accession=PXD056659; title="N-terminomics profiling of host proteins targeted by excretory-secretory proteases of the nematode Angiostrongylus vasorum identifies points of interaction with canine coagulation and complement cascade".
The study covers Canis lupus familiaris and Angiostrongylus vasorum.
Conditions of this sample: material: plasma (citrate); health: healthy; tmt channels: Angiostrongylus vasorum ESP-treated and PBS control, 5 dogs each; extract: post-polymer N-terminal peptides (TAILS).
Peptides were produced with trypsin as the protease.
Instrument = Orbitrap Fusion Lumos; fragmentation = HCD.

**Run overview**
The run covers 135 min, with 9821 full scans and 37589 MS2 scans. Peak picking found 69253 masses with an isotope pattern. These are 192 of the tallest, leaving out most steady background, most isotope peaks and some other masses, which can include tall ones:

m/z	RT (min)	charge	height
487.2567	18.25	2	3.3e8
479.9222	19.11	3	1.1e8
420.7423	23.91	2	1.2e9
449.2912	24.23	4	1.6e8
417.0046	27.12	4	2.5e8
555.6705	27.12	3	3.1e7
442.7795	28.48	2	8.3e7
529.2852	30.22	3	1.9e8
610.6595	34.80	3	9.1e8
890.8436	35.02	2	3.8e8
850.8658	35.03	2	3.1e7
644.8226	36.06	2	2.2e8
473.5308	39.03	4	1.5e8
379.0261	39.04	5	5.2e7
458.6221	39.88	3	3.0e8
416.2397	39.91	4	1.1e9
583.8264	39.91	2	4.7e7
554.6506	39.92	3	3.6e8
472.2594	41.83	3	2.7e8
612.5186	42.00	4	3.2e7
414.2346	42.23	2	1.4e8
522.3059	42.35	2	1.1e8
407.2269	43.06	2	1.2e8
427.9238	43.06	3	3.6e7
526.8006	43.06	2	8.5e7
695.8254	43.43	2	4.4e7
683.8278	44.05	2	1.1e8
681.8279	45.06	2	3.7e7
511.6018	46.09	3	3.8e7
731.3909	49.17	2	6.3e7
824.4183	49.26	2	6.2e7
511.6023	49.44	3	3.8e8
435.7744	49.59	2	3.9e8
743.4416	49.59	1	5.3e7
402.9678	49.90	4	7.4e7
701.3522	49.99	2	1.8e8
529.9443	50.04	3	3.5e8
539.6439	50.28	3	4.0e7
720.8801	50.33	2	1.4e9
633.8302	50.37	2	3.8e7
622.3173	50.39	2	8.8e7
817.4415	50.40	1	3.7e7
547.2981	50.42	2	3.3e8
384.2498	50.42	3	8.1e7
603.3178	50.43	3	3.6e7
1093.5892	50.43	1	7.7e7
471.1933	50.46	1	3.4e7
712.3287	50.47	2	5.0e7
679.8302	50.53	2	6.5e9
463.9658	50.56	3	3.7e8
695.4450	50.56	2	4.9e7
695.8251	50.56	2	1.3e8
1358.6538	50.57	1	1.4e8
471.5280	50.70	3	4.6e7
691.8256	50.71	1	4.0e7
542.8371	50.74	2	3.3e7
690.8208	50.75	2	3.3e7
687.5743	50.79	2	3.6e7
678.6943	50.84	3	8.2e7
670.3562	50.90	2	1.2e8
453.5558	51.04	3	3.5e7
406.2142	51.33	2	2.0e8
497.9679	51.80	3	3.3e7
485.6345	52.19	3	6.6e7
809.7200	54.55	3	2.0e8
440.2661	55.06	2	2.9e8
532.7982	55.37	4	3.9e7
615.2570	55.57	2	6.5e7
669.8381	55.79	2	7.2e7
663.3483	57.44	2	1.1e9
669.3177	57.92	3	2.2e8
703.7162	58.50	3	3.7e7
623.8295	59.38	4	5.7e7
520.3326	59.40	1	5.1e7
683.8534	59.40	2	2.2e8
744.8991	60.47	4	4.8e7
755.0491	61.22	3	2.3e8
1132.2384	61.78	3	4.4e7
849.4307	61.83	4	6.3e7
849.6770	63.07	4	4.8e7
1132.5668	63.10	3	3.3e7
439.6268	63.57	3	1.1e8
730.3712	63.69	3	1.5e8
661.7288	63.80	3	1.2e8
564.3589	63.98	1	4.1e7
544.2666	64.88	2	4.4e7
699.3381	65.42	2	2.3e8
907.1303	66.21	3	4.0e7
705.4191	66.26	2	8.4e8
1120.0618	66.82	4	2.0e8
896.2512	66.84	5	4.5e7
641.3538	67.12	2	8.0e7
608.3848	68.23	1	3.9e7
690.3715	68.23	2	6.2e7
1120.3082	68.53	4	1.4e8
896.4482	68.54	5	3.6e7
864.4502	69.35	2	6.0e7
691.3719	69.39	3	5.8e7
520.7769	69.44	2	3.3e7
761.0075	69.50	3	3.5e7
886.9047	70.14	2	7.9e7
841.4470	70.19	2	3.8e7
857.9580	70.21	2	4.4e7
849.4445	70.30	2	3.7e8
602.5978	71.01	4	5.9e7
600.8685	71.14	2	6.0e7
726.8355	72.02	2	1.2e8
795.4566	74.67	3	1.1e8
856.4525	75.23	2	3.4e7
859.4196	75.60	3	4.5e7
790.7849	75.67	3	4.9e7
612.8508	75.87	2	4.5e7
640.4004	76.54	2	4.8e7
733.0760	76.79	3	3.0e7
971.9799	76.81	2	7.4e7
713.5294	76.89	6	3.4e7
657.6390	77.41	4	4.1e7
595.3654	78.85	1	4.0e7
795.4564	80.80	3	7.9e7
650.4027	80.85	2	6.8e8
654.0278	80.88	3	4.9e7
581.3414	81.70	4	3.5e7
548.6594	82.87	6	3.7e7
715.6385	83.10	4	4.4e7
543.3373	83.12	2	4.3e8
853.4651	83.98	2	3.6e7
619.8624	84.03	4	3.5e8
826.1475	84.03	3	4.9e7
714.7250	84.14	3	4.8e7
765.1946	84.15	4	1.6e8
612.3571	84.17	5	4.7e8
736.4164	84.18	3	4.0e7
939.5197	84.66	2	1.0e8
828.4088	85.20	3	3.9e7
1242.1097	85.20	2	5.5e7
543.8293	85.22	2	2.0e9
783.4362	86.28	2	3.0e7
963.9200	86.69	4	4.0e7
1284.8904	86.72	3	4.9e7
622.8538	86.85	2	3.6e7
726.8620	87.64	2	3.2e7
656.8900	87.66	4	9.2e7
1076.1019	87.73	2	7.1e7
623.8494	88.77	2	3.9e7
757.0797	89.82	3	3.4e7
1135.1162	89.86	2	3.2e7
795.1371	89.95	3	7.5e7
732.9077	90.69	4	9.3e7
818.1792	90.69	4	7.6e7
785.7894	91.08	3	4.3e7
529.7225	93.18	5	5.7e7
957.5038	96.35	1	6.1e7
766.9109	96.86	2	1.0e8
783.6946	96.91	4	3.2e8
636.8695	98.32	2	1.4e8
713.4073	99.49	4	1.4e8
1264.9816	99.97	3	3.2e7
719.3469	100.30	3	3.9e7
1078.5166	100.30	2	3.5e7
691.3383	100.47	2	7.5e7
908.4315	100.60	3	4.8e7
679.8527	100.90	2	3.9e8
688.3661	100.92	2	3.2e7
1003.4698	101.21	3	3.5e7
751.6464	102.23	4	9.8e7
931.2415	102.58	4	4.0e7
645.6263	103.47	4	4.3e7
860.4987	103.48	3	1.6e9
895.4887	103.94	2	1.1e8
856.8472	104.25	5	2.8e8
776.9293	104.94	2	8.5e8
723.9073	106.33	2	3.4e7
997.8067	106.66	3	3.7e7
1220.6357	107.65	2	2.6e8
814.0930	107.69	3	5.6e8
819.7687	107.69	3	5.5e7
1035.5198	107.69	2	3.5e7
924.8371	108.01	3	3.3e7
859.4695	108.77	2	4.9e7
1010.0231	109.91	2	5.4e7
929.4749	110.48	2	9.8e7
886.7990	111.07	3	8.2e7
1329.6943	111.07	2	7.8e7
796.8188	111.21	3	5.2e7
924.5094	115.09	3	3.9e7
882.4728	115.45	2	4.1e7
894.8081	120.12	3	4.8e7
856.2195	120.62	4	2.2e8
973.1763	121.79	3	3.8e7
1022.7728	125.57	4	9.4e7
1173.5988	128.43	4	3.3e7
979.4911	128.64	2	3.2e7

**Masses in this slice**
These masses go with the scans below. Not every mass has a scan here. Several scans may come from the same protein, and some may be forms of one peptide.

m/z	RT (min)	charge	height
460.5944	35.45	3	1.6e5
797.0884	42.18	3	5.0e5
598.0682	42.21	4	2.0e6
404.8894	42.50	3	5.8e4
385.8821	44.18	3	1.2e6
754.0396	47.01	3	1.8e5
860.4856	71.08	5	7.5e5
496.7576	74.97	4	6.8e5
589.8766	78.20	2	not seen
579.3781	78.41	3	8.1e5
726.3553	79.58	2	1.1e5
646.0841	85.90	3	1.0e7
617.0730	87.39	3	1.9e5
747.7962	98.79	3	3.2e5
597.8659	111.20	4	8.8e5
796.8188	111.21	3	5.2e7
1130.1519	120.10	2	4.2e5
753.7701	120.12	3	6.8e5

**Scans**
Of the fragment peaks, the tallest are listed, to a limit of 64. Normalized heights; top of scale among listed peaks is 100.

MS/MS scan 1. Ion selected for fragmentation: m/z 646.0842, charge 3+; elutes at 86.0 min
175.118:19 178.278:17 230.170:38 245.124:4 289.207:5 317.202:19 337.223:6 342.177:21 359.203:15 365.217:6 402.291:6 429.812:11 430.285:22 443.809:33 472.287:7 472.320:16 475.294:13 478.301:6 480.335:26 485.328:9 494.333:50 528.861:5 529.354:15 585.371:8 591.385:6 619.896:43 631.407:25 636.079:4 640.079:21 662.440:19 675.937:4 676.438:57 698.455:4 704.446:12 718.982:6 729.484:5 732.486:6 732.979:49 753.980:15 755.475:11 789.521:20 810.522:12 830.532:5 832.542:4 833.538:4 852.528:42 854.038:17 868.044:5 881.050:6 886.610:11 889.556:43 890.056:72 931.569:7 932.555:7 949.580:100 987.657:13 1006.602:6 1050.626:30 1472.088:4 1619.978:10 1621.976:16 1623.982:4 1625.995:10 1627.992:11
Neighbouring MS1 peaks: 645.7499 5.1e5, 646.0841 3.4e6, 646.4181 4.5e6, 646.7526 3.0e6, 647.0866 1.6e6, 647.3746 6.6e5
Likeliest peptide: [TMT6plex]-SIVK[TMT6plex]TPPGILLPSR
How sure: 99%
Lower-ranked matches: none in contention
Ion assignments:
ion	m/z
y9	949.580
b9^2	676.438
b5^2	494.333
b10^2	732.979
b8^2	619.896
y8	852.528
intact tag	230.170
b4^2	443.809
y10	1050.626
b2	430.285
parent-H2O^3	640.079
y3-NH3	342.177
b11^2	789.521
b1	317.202
y1	175.118
y3	359.203
y12^2	753.980
b3	529.354
y9^2	475.294
b5	987.657
y11^2	704.446
y13^2	810.522
b4	886.610
y7	755.475
b5-H2O^2	485.328
y5	585.371
y4	472.287
y9-H2O	931.569
y9-NH3	932.555
PPGIL internal	478.301
PPGI internal	365.217
a2	402.291
b7^2	591.385
a1	289.207
y2-NH3	245.124
y6	698.455

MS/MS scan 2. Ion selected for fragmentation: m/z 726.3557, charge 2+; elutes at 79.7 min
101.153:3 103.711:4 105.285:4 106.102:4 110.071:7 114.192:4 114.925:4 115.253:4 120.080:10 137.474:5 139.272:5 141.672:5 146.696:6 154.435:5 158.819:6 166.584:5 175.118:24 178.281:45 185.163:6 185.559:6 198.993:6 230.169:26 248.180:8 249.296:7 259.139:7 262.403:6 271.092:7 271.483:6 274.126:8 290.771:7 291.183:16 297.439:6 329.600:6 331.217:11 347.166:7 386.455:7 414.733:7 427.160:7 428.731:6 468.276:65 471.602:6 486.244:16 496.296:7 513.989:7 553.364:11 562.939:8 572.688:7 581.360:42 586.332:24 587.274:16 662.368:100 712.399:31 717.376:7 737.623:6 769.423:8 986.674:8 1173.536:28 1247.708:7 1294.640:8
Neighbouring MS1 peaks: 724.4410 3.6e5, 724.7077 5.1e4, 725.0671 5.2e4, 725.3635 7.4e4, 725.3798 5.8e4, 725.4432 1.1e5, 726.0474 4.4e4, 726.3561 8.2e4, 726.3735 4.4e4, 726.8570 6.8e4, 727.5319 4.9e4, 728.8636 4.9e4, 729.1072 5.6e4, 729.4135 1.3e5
Likeliest peptide: [TMT6plex]-THIMGSDSDIF
How sure: 99%
Lower-ranked matches: none in contention
Ion assignments:
ion	m/z
b2	468.276
b3	581.360
b4	712.399
b9	1173.536
intact tag	230.169
b9^2	587.274
b7^2	486.244
a3	553.364
b1	331.217
immonium F	120.080
b5	769.423
immonium H	110.071
b6^2	428.731

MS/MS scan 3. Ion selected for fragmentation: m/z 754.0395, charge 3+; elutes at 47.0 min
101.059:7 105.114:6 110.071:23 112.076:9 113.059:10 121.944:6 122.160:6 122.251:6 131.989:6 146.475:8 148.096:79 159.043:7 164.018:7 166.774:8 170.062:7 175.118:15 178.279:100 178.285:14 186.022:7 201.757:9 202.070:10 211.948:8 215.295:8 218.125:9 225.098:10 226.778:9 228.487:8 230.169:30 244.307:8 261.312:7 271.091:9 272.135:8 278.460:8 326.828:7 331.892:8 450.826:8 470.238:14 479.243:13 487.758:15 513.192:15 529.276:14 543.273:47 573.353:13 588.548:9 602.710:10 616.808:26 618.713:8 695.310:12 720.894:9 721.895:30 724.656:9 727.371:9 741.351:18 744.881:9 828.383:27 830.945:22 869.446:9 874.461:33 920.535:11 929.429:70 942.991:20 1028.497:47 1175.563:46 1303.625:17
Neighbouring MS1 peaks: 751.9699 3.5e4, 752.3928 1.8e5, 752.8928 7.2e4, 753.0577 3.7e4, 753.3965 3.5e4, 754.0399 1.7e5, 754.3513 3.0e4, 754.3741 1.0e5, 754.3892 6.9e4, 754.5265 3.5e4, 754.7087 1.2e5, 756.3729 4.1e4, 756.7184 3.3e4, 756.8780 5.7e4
Likeliest peptide: [TMT6plex]-TSSHSK[Succinyl]QFVTSSTTYNR
How sure: 40%
Lower-ranked matches: something else (prob. 60%)
Ion assignments:
ion	m/z
y8	929.429
b7^2	543.273
y9	1028.497
y10	1175.563
intact tag	230.169
y7	828.383
b8^2	616.808
immonium H	110.071
y6	741.351
y11	1303.625
y1	175.118
b6-H2O^2	470.238
b6^2	479.243
y2-NH3	272.135

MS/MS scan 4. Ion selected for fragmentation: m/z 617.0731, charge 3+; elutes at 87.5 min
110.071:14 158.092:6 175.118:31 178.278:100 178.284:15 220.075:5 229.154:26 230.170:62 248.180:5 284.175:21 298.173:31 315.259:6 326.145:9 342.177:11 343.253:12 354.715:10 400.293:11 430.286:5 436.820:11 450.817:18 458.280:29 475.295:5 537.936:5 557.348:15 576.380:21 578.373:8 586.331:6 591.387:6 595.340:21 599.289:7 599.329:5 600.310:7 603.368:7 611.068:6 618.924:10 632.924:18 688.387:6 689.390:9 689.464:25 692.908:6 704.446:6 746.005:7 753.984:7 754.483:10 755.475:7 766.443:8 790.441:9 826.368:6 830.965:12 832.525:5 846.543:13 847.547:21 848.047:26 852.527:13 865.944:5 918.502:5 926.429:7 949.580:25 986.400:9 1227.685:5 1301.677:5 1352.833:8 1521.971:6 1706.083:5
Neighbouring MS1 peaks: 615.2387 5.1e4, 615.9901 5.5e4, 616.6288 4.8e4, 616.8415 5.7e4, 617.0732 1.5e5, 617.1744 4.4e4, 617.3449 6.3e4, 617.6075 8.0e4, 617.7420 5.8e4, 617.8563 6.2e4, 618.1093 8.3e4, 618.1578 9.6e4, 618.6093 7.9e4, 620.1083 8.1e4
Against scan 1, the neutral mass is about 87.03 Da lighter. Recurring here: that scan's y1, y7, y8, y9, y9^2, y11^2 and y12^2. Shifted by that mass, divided by the ion's charge: that scan's b2 to 343.253 (b1 here), b4^2 to 400.293 (b3^2 here), b5^2 to 450.817 (b4^2 here), b8^2 to 576.380 (b7^2 here), b9^2 to 632.924 (b8^2 here).
Likeliest peptide: [TMT6plex]-IVK[TMT6plex]TPPGILLPSR
How sure: 99%
Lower-ranked matches: none in contention
Ion assignments:
ion	m/z
intact tag	230.170
LPS internal	298.173
y1	175.118
y9	949.580
b9^2	689.464
b7^2	576.380
b8^2	632.924
b4^2	450.817
y8	852.527
b1	343.253
y3-NH3	342.177
b3^2	400.293
y12^2 13C	754.483
y7	755.475
y12^2	753.984
b10^2	746.005
y1-NH3	158.092
a1	315.259
parent-H2O^3	611.068
y11^2	704.446
PPGILL internal	591.387
y9^2	475.295

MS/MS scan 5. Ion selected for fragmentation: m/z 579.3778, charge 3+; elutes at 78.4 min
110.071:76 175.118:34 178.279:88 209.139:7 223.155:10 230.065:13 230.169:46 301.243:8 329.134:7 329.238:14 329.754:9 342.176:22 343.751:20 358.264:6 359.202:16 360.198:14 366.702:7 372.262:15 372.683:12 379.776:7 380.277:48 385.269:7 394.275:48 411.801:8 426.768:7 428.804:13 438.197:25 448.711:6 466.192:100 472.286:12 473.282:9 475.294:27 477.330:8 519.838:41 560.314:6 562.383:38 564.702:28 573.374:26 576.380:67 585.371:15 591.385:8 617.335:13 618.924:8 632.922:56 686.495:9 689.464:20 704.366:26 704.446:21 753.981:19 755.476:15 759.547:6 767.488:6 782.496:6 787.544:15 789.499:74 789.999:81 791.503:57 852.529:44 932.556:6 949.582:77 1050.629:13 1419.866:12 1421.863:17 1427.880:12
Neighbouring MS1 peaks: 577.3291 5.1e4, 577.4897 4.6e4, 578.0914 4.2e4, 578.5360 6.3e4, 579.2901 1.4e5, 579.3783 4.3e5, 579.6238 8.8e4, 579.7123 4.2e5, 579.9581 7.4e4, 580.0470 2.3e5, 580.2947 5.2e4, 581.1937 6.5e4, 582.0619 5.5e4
Against scan 4, this peptide measures about 113.09 Da lighter. The peaks in common include scan 4's y1, y7, y8, y9, y9^2 and y11^2. Moved by the same mass, divided by the ion's charge: scan 4's b3^2 to 343.751 (b2^2 here), b4^2 to 394.275 (b3^2 here), b7^2 to 519.838 (b6^2 here), b8^2 to 576.380 (b7^2 here), b9^2 to 632.922 (b8^2 here).
Likeliest peptide: [TMT6plex]-VK[TMT6plex]TPPGILLPSR
How sure: 99%
Lower-ranked matches: none in contention
Ion assignments:
ion	m/z
y9	949.582
b7^2	576.380
b8^2	632.922
b3^2	394.275
intact tag	230.169
y8	852.529
b6^2	519.838
y1	175.118
y9^2	475.294
parent-H2O^3	573.374
y3-NH3	342.176
y11^2	704.446
b2^2	343.751
b9^2	689.464
y3	359.202
y7	755.476
b3	787.544
y5	585.371
b1	329.238
y10	1050.629
y4	472.286
b2	686.495
a1	301.243
PPGILL internal	591.385
y8^2	426.768
b3-H2O^2	385.269
y9-NH3	932.556
a3	759.547

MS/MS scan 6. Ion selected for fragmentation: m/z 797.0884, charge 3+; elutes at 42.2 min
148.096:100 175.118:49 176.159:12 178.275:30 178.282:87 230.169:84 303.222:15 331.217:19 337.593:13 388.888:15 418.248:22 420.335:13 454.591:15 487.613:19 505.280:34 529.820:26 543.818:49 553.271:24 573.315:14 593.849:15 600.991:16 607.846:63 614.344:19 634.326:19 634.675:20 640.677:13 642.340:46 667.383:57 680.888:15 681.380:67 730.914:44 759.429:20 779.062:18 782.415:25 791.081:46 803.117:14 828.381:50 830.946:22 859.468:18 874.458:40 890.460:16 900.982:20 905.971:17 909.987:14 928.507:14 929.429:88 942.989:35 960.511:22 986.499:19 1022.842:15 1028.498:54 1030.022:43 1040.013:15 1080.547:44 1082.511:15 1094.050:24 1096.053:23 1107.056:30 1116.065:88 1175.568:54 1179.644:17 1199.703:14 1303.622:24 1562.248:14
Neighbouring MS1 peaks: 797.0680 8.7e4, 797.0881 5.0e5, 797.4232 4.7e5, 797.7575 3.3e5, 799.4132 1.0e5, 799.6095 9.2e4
Likeliest peptide: [TMT6plex]-TSSHSK[TMT6plex]QFVTSSTTYNR
How sure: 99%
Lower-ranked matches: none in contention
Ion assignments:
ion	m/z
y8	929.429
intact tag	230.169
b8^2	681.380
b7^2	607.846
y10	1175.568
y9	1028.498
y7	828.381
y1	175.118
b6^2	543.818
parent-H2O^3	791.081
b4	642.340
b9^2	730.914
y16^2	1030.022
y13^2	874.458
y14^2	942.989
b3	505.280
y4	553.271
y11	1303.622
b14-H2O^2	960.511
b2	418.248
y12^2	830.946
b1	331.217
a4	614.344
y15^2	986.499
b12-H2O^2	859.468
a1	303.222
b13-H2O^2	909.987

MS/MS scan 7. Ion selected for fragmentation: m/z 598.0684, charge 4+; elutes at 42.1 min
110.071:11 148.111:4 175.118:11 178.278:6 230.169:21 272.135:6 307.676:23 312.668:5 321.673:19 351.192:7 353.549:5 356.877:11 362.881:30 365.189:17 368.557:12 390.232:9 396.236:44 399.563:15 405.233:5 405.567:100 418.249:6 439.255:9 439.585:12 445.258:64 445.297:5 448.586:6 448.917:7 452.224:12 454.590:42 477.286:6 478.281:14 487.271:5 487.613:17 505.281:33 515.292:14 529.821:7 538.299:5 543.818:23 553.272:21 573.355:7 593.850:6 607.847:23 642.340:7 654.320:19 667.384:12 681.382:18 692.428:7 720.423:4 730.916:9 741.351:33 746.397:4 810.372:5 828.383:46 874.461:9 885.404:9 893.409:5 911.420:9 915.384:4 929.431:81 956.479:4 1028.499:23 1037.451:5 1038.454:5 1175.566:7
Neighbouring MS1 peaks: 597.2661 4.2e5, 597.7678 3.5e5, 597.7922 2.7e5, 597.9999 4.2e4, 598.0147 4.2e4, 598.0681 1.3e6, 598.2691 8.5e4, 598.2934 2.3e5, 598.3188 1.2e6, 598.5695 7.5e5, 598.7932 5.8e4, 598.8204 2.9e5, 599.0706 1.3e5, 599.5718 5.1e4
The same neutral mass as scan 6, at another charge and at about the same time. The peaks in common include scan 6's b9^2, y1, y4, y7, y8, y9, y10 and y13^2.
Likeliest peptide: [TMT6plex]-TSSHSK[TMT6plex]QFVTSSTTYNR
How sure: 99%
Lower-ranked matches: none in contention
Ion assignments:
ion	m/z
b7^3	405.567
y8	929.431
y7	828.383
b8^3	454.590
y6	741.351
b3	505.281
b6^3	362.881
b7^2	607.847
b6^2	543.818
y9	1028.499
intact tag	230.169
y4	553.272
b4^2	321.673
y5	654.320
b8^2	681.382
b9^3	487.613
b5^2	365.189
y3	452.224
immonium H	110.071
y1	175.118
b9^2	730.916
y8-H2O	911.420
y13^2	874.461
SK[TMT6plex]Q internal	573.355
b4	642.340
y10	1175.566
y2-NH3	272.135
a3	477.286
b2	418.249
y7-H2O	810.372
b3-H2O	487.271
SK[TMT6plex] internal	445.297
b4-H2O^2	312.668
SK[TMT6plex]QF internal	720.423

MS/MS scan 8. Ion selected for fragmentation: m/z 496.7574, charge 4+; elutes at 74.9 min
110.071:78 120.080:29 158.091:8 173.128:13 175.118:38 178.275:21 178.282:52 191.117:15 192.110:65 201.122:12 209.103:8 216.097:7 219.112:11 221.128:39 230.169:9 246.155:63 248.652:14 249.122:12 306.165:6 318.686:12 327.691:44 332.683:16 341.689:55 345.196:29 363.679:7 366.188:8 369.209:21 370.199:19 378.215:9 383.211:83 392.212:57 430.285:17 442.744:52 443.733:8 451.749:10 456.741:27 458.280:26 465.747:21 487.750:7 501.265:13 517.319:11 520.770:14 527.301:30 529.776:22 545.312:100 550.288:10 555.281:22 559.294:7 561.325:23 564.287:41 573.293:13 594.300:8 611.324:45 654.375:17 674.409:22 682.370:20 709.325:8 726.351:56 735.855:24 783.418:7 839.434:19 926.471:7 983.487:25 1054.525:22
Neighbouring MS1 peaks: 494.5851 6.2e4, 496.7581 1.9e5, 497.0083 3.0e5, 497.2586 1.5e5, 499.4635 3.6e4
Likeliest peptide: [TMT6plex]-DLSHTFAGSLDDLHAR
How sure: 99%
Lower-ranked matches: none in contention
Ion assignments:
ion	m/z
b3	545.312
y3	383.211
immonium H	110.071
y3^2	192.110
y2	246.155
b5^2	392.212
y6	726.351
b4^2	341.689
y5	611.324
b9-H2O^2	564.287
TF-CO internal	221.128
y1	175.118
b3-H2O	527.301
b1	345.196
immonium F	120.080
b6-H2O^2	456.741
b2	458.280
y9	983.487
b12-H2O^2	735.855
b8^2	529.776
y10	1054.525
b6^2	465.747
b4	682.370
y7	839.434
a4	654.375
a2	430.285
b4-H2O^2	332.683
FA-CO internal	191.117
y4^2	248.652
b8-H2O^2	520.770
LS-CO internal	173.128
b9^2	573.293
b7^2	501.265
LS internal	201.122
TF internal	249.122
FA internal	219.112
a3	517.319
intact tag	230.169
y1-NH3	158.091
y6-NH3	709.325
y3-NH3	366.188
HA internal	209.103
y5-NH3	594.300
y6^2	363.679
AGS internal	216.097
b5	783.418
y8	926.471
y5^2	306.165

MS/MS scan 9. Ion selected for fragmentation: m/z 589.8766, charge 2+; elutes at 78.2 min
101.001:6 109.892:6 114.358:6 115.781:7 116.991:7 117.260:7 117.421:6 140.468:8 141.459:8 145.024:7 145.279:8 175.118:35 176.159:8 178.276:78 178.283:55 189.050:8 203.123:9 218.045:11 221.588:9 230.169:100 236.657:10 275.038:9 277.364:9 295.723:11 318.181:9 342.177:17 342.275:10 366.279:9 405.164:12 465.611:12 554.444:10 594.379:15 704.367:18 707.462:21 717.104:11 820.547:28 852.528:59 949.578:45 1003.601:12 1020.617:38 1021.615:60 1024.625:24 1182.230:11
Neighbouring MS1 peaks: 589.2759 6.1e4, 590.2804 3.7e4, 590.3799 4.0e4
Likeliest peptide: [TMT6plex]-PPGILLPSR
How sure: 99%
Lower-ranked matches: none in contention
Ion assignments:
ion	m/z
intact tag	230.169
y8	852.528
y1	175.118
b6	820.547
b5	707.462
y3-NH3	342.177
b4	594.379

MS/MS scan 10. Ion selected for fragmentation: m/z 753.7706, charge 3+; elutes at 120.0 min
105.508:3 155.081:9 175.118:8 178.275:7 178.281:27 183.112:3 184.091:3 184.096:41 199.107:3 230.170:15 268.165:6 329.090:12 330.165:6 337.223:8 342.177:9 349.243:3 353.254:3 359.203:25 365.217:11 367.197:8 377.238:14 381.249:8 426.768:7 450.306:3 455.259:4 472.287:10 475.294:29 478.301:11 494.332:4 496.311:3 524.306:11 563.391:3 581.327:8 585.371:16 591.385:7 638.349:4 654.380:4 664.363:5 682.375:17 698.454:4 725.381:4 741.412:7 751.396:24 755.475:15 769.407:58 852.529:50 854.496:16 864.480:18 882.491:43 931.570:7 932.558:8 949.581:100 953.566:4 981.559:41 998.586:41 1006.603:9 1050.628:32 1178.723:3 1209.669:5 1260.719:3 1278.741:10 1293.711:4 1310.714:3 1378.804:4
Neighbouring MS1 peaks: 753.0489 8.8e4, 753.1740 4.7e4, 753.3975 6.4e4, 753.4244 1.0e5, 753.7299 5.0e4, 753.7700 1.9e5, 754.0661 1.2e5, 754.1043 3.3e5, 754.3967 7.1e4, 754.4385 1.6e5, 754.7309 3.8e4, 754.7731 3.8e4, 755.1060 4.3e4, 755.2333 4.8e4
Relative to scan 1, this peptide measures about 323.06 Da heavier. Shared peaks include scan 1's y4, y5, y6, y7, y8, y9, y9^2 and y10. Shifted by that mass: that scan's b4 to 1209.669 (b8 here), b5 to 1310.714 (b9 here).
Likeliest peptide: [TMT6plex]-FFGTSIVK[Succinyl]TPPGILLPSR
How sure: 90%
Lower-ranked matches: none in contention
Ion assignments:
ion	m/z
y9	949.581
b5	769.407
y8	852.529
b6	882.491
b7	981.559
y10	1050.628
y9^2	475.294
y3	359.203
b5-H2O	751.396
b6-H2O	864.480
b4	682.375
y5	585.371
a6	854.496
y7	755.475
intact tag	230.170
b1	377.238
b2	524.306
PPGIL internal	478.301
PPGI internal	365.217
y4	472.287
y11	1278.741
PG internal	155.081
y3-NH3	342.177
b3	581.327
y1	175.118
PGIL internal	381.249
y9-NH3	932.558
a5	741.412
PPGILL internal	591.385
y9-H2O	931.570
y8^2	426.768
PGI internal	268.165
K[Succinyl]T internal	330.165
b8	1209.669
b4-H2O	664.363
PGILL internal	494.332
y6	698.454
a4	654.380
a7	953.566
y4-NH3	455.259
a1	349.243
a2	496.311
b9	1310.714
y11-H2O	1260.719
TP internal	199.107

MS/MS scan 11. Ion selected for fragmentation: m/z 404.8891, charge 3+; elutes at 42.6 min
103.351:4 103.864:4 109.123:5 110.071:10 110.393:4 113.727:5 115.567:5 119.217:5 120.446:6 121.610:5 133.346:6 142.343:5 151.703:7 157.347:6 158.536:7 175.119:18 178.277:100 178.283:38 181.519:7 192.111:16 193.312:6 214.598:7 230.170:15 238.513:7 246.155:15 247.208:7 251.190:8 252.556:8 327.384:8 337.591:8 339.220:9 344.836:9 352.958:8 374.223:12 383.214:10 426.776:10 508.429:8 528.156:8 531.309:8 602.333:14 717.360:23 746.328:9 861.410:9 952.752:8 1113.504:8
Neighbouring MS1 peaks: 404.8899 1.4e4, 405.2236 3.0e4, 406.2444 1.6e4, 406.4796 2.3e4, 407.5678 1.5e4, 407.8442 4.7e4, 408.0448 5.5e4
Relative to scan 8, this peptide measures about 771.36 Da lighter. The peaks in common include that scan's y1, y2, y3 and y3^2.
Likeliest peptide: [TMT6plex]-GSLDDLHAR
How sure: 99%
Lower-ranked matches: none in contention
Ion assignments:
ion	m/z
b5	717.360
y1	175.119
y3^2	192.111
y2	246.155
intact tag	230.170
b4	602.333
b2	374.223
immonium H	110.071
y3	383.214

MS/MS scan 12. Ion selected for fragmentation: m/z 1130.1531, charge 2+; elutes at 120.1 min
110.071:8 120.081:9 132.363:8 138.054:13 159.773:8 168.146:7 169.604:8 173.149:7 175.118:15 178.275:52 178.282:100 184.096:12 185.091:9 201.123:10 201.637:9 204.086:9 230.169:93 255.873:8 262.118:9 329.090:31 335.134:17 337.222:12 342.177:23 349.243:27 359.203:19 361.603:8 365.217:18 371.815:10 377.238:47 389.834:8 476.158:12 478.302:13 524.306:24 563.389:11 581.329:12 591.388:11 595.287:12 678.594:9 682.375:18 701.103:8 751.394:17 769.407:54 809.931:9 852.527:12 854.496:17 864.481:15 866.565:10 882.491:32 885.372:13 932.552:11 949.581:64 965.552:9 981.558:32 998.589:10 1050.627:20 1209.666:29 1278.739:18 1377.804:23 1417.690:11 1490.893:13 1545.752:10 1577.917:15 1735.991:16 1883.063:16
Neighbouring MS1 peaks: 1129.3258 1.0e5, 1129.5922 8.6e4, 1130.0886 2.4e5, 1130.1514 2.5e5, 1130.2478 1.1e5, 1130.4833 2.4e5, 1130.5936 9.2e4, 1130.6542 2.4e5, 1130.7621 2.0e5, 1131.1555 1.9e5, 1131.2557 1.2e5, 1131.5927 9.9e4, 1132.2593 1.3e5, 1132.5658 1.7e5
Same neutral mass as scan 10, at another charge and at about the same time. Shared peaks include that scan's b7, b8, y1, y3, y8, y9, y10 and y11.
Likeliest peptide: [TMT6plex]-FFGTSIVK[Succinyl]TPPGILLPSR
How sure: 90%
Lower-ranked matches: none in contention
Ion assignments:
ion	m/z
intact tag	230.169
y9	949.581
b5	769.407
b1	377.238
b6	882.491
b7	981.558
b8	1209.666
a1	349.243
b2	524.306
y12	1377.804
y3-NH3	342.177
y10	1050.627
y3	359.203
PPGI internal	365.217
b4	682.375
y11	1278.739
b5-H2O	751.394
a6	854.496
y16	1735.991
y17	1883.063
b6-H2O	864.481
y14	1577.917
y1	175.118
PPGIL internal	478.302
y13	1490.893
y8	852.527
b3	581.329
y9-NH3	932.552
PPGILL internal	591.388
SI internal	201.123
immonium F	120.081
PS internal	185.091

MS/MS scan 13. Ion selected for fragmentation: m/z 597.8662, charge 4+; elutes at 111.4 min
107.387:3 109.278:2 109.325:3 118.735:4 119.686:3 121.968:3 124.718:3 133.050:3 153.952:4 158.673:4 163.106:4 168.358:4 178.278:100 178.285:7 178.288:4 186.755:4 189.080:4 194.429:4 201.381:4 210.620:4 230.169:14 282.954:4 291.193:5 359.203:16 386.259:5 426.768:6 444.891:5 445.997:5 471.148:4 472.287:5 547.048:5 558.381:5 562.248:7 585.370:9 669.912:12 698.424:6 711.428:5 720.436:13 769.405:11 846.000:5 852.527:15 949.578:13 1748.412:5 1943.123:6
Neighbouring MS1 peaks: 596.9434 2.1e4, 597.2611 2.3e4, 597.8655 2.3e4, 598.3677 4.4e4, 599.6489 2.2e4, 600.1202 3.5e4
Compared with scan 12, this peptide measures about 129.14 Da heavier. Shared peaks include scan 12's b5, y3, y8 and y9.
Likeliest peptide: [TMT6plex]-FFGTSIVK[TMT6plex]TPPGILLPSR
How sure: 90%
Lower-ranked matches: none in contention
Ion assignments:
ion	m/z
y3	359.203
y8	852.527
intact tag	230.169
y9	949.578
b9^2	720.436
b8^2	669.912
b5	769.405
y5	585.370
y8^2	426.768
b12^2	846.000
y4	472.287
b9-H2O^2	711.428
VK[TMT6plex]T internal	558.381

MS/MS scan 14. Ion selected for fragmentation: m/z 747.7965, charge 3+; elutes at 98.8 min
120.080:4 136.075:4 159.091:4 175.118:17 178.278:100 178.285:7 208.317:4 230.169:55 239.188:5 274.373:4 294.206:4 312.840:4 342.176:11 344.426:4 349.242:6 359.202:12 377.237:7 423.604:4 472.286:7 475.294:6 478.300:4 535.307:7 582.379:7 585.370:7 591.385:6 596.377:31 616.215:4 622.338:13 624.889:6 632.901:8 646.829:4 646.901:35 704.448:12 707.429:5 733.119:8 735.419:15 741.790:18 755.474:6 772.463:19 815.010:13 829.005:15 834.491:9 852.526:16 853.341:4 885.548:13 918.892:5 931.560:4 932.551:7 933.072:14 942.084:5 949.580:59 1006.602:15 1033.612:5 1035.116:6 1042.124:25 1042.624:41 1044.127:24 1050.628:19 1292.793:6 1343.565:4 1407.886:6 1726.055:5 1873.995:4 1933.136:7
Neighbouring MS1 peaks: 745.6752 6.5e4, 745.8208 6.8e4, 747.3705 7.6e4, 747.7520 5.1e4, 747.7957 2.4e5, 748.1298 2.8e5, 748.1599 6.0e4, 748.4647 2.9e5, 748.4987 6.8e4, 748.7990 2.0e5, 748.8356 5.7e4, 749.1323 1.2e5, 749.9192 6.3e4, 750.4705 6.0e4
Relative to scan 13, the neutral mass is about 147.07 Da lighter. Recurring here: that scan's y3, y4, y5, y8 and y9. Shifted by that mass, divided by the ion's charge: that scan's b5 to 622.338 (b4 here), b8^2 to 596.377 (b7^2 here), b9^2 to 646.901 (b8^2 here), b12^2 to 772.463 (b11^2 here).
Likeliest peptide: [TMT6plex]-FGTSIVK[TMT6plex]TPPGILLPSR
How sure: 99%
Lower-ranked matches: none in contention
Ion assignments:
ion	m/z
y9	949.580
intact tag	230.169
b8^2	646.901
b7^2	596.377
b11^2	772.463
y10	1050.628
parent-H2O^3	741.790
y1	175.118
y8	852.526
b5	735.419
b12^2	829.005
y16^2	933.072
b4	622.338
b13^2	885.548
y11^2	704.448
y3	359.202
y3-NH3	342.176
b6	834.491
b1	377.237
y9-NH3	932.551
b3	535.307
y5	585.370
y4	472.286
y11	1407.886
PPGILL internal	591.385
b8	1292.793
a1	349.242
y7	755.474
y9^2	475.294
b14^2	942.084
a5	707.429
PPGIL internal	478.300
immonium F	120.080

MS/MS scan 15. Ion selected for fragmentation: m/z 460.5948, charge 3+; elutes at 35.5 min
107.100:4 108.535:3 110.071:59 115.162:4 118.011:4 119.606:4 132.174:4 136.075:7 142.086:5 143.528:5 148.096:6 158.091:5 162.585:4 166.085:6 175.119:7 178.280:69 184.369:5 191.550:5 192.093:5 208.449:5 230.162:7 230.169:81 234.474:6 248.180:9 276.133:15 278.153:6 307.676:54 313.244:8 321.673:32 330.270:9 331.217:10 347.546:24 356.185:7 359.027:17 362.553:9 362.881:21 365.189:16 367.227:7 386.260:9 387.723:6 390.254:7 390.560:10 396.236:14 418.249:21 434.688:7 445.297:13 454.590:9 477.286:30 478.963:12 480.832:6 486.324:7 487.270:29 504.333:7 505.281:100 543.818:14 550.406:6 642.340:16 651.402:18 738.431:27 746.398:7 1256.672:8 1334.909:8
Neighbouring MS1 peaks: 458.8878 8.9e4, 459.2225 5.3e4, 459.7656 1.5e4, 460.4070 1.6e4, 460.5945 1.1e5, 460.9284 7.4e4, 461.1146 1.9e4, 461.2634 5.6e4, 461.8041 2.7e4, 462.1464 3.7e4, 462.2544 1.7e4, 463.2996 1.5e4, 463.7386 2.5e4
Relative to scan 6, the neutral mass is about 1009.48 Da lighter. The peaks in common include that scan's b1, b2, b3, b4 and b6^2. Moved by the same mass: scan 6's y10 to 166.085 (y1 here).
Likeliest peptide: [TMT6plex]-TSSHSK[TMT6plex]QF
How sure: 99%
Lower-ranked matches: none in contention
Ion assignments:
ion	m/z
b3	505.281
intact tag	230.169
immonium H	110.071
b4^2	321.673
a3	477.286
b3-H2O	487.270
y4	738.431
b2	418.249
y3	651.402
b4	642.340
b5^2	365.189
y2-H2O	276.133
b6^2	543.818
SK[TMT6plex] internal	445.297
b1	331.217
parent-H2O^3	454.590
b5-H2O^2	356.185
K[TMT6plex]Q internal	486.324
a2	390.254
y1	166.085

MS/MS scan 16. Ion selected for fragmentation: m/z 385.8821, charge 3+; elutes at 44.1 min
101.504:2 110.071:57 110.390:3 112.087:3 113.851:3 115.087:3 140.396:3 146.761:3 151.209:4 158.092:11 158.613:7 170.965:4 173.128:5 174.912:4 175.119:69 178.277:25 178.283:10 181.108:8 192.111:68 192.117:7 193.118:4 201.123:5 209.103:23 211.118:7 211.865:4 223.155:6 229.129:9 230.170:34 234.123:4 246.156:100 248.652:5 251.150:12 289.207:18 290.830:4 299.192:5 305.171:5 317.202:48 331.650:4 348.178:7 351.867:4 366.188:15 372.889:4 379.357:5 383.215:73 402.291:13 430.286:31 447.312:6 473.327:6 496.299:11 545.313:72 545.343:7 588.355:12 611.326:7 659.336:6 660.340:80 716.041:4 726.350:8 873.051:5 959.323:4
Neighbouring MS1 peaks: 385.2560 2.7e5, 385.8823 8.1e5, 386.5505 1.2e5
Against scan 11, the neutral mass is about 57.02 Da lighter. Shared peaks include that scan's y1, y2, y3 and y3^2. Moved by the same mass: scan 11's b2 to 317.202 (b1 here), b4 to 545.313 (b3 here), b5 to 660.340 (b4 here).
Likeliest peptide: [TMT6plex]-SLDDLHAR
How sure: 99%
Lower-ranked matches: none in contention
Ion assignments:
ion	m/z
y2	246.156
b4	660.340
y3	383.215
b3	545.313
y1	175.119
y3^2	192.111
immonium H	110.071
b1	317.202
intact tag	230.170
b2	430.286
HA internal	209.103
a1	289.207
y3-NH3	366.188
a2	402.291
LH internal	251.150
y4	496.299
y1-NH3	158.092
y2-NH3	229.129
y6	726.350
HA-CO internal	181.108
y5	611.326
LH-CO internal	223.155
y4^2	248.652
immonium R-NH3	112.087

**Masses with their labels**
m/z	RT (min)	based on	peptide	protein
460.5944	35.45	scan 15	[TMT6plex]-TSSHSK[TMT6plex]QF	FGA
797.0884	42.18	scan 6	[TMT6plex]-TSSHSK[TMT6plex]QFVTSSTTYNR	FGA
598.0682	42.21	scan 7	[TMT6plex]-TSSHSK[TMT6plex]QFVTSSTTYNR	FGA
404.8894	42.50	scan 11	[TMT6plex]-GSLDDLHAR	FGA
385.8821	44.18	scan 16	[TMT6plex]-SLDDLHAR	FGA
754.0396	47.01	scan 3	[TMT6plex]-TSSHSK[Succinyl]QFVTSSTTYNR (only a guess)	FGA, if the peptide is right
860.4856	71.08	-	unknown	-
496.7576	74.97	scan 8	[TMT6plex]-DLSHTFAGSLDDLHAR	FGA
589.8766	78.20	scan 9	[TMT6plex]-PPGILLPSR	FGA
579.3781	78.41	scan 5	[TMT6plex]-VK[TMT6plex]TPPGILLPSR	FGA
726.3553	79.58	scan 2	[TMT6plex]-THIMGSDSDIF	FGA
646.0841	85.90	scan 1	[TMT6plex]-SIVK[TMT6plex]TPPGILLPSR	FGA
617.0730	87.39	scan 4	[TMT6plex]-IVK[TMT6plex]TPPGILLPSR	FGA
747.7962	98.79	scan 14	[TMT6plex]-FGTSIVK[TMT6plex]TPPGILLPSR	FGA
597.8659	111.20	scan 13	[TMT6plex]-FFGTSIVK[TMT6plex]TPPGILLPSR	FGA
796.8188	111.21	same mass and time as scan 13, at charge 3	[TMT6plex]-FFGTSIVK[TMT6plex]TPPGILLPSR	FGA
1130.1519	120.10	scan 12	[TMT6plex]-FFGTSIVK[Succinyl]TPPGILLPSR	FGA
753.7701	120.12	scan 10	[TMT6plex]-FFGTSIVK[Succinyl]TPPGILLPSR	FGA

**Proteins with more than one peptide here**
- Scans 1, 2, 4, 5, 6, 7, 8, 9, 10, 11, 12, 13, 14, 15 and 16: 12 peptides of Fibrinogen alpha chain (FGA, A0A8I3NBI4, Canis lupus). These scans cover residues 543-558, 565-582, 589-599 and 613-629 of its 907 residues. Scan 3 may belong here too.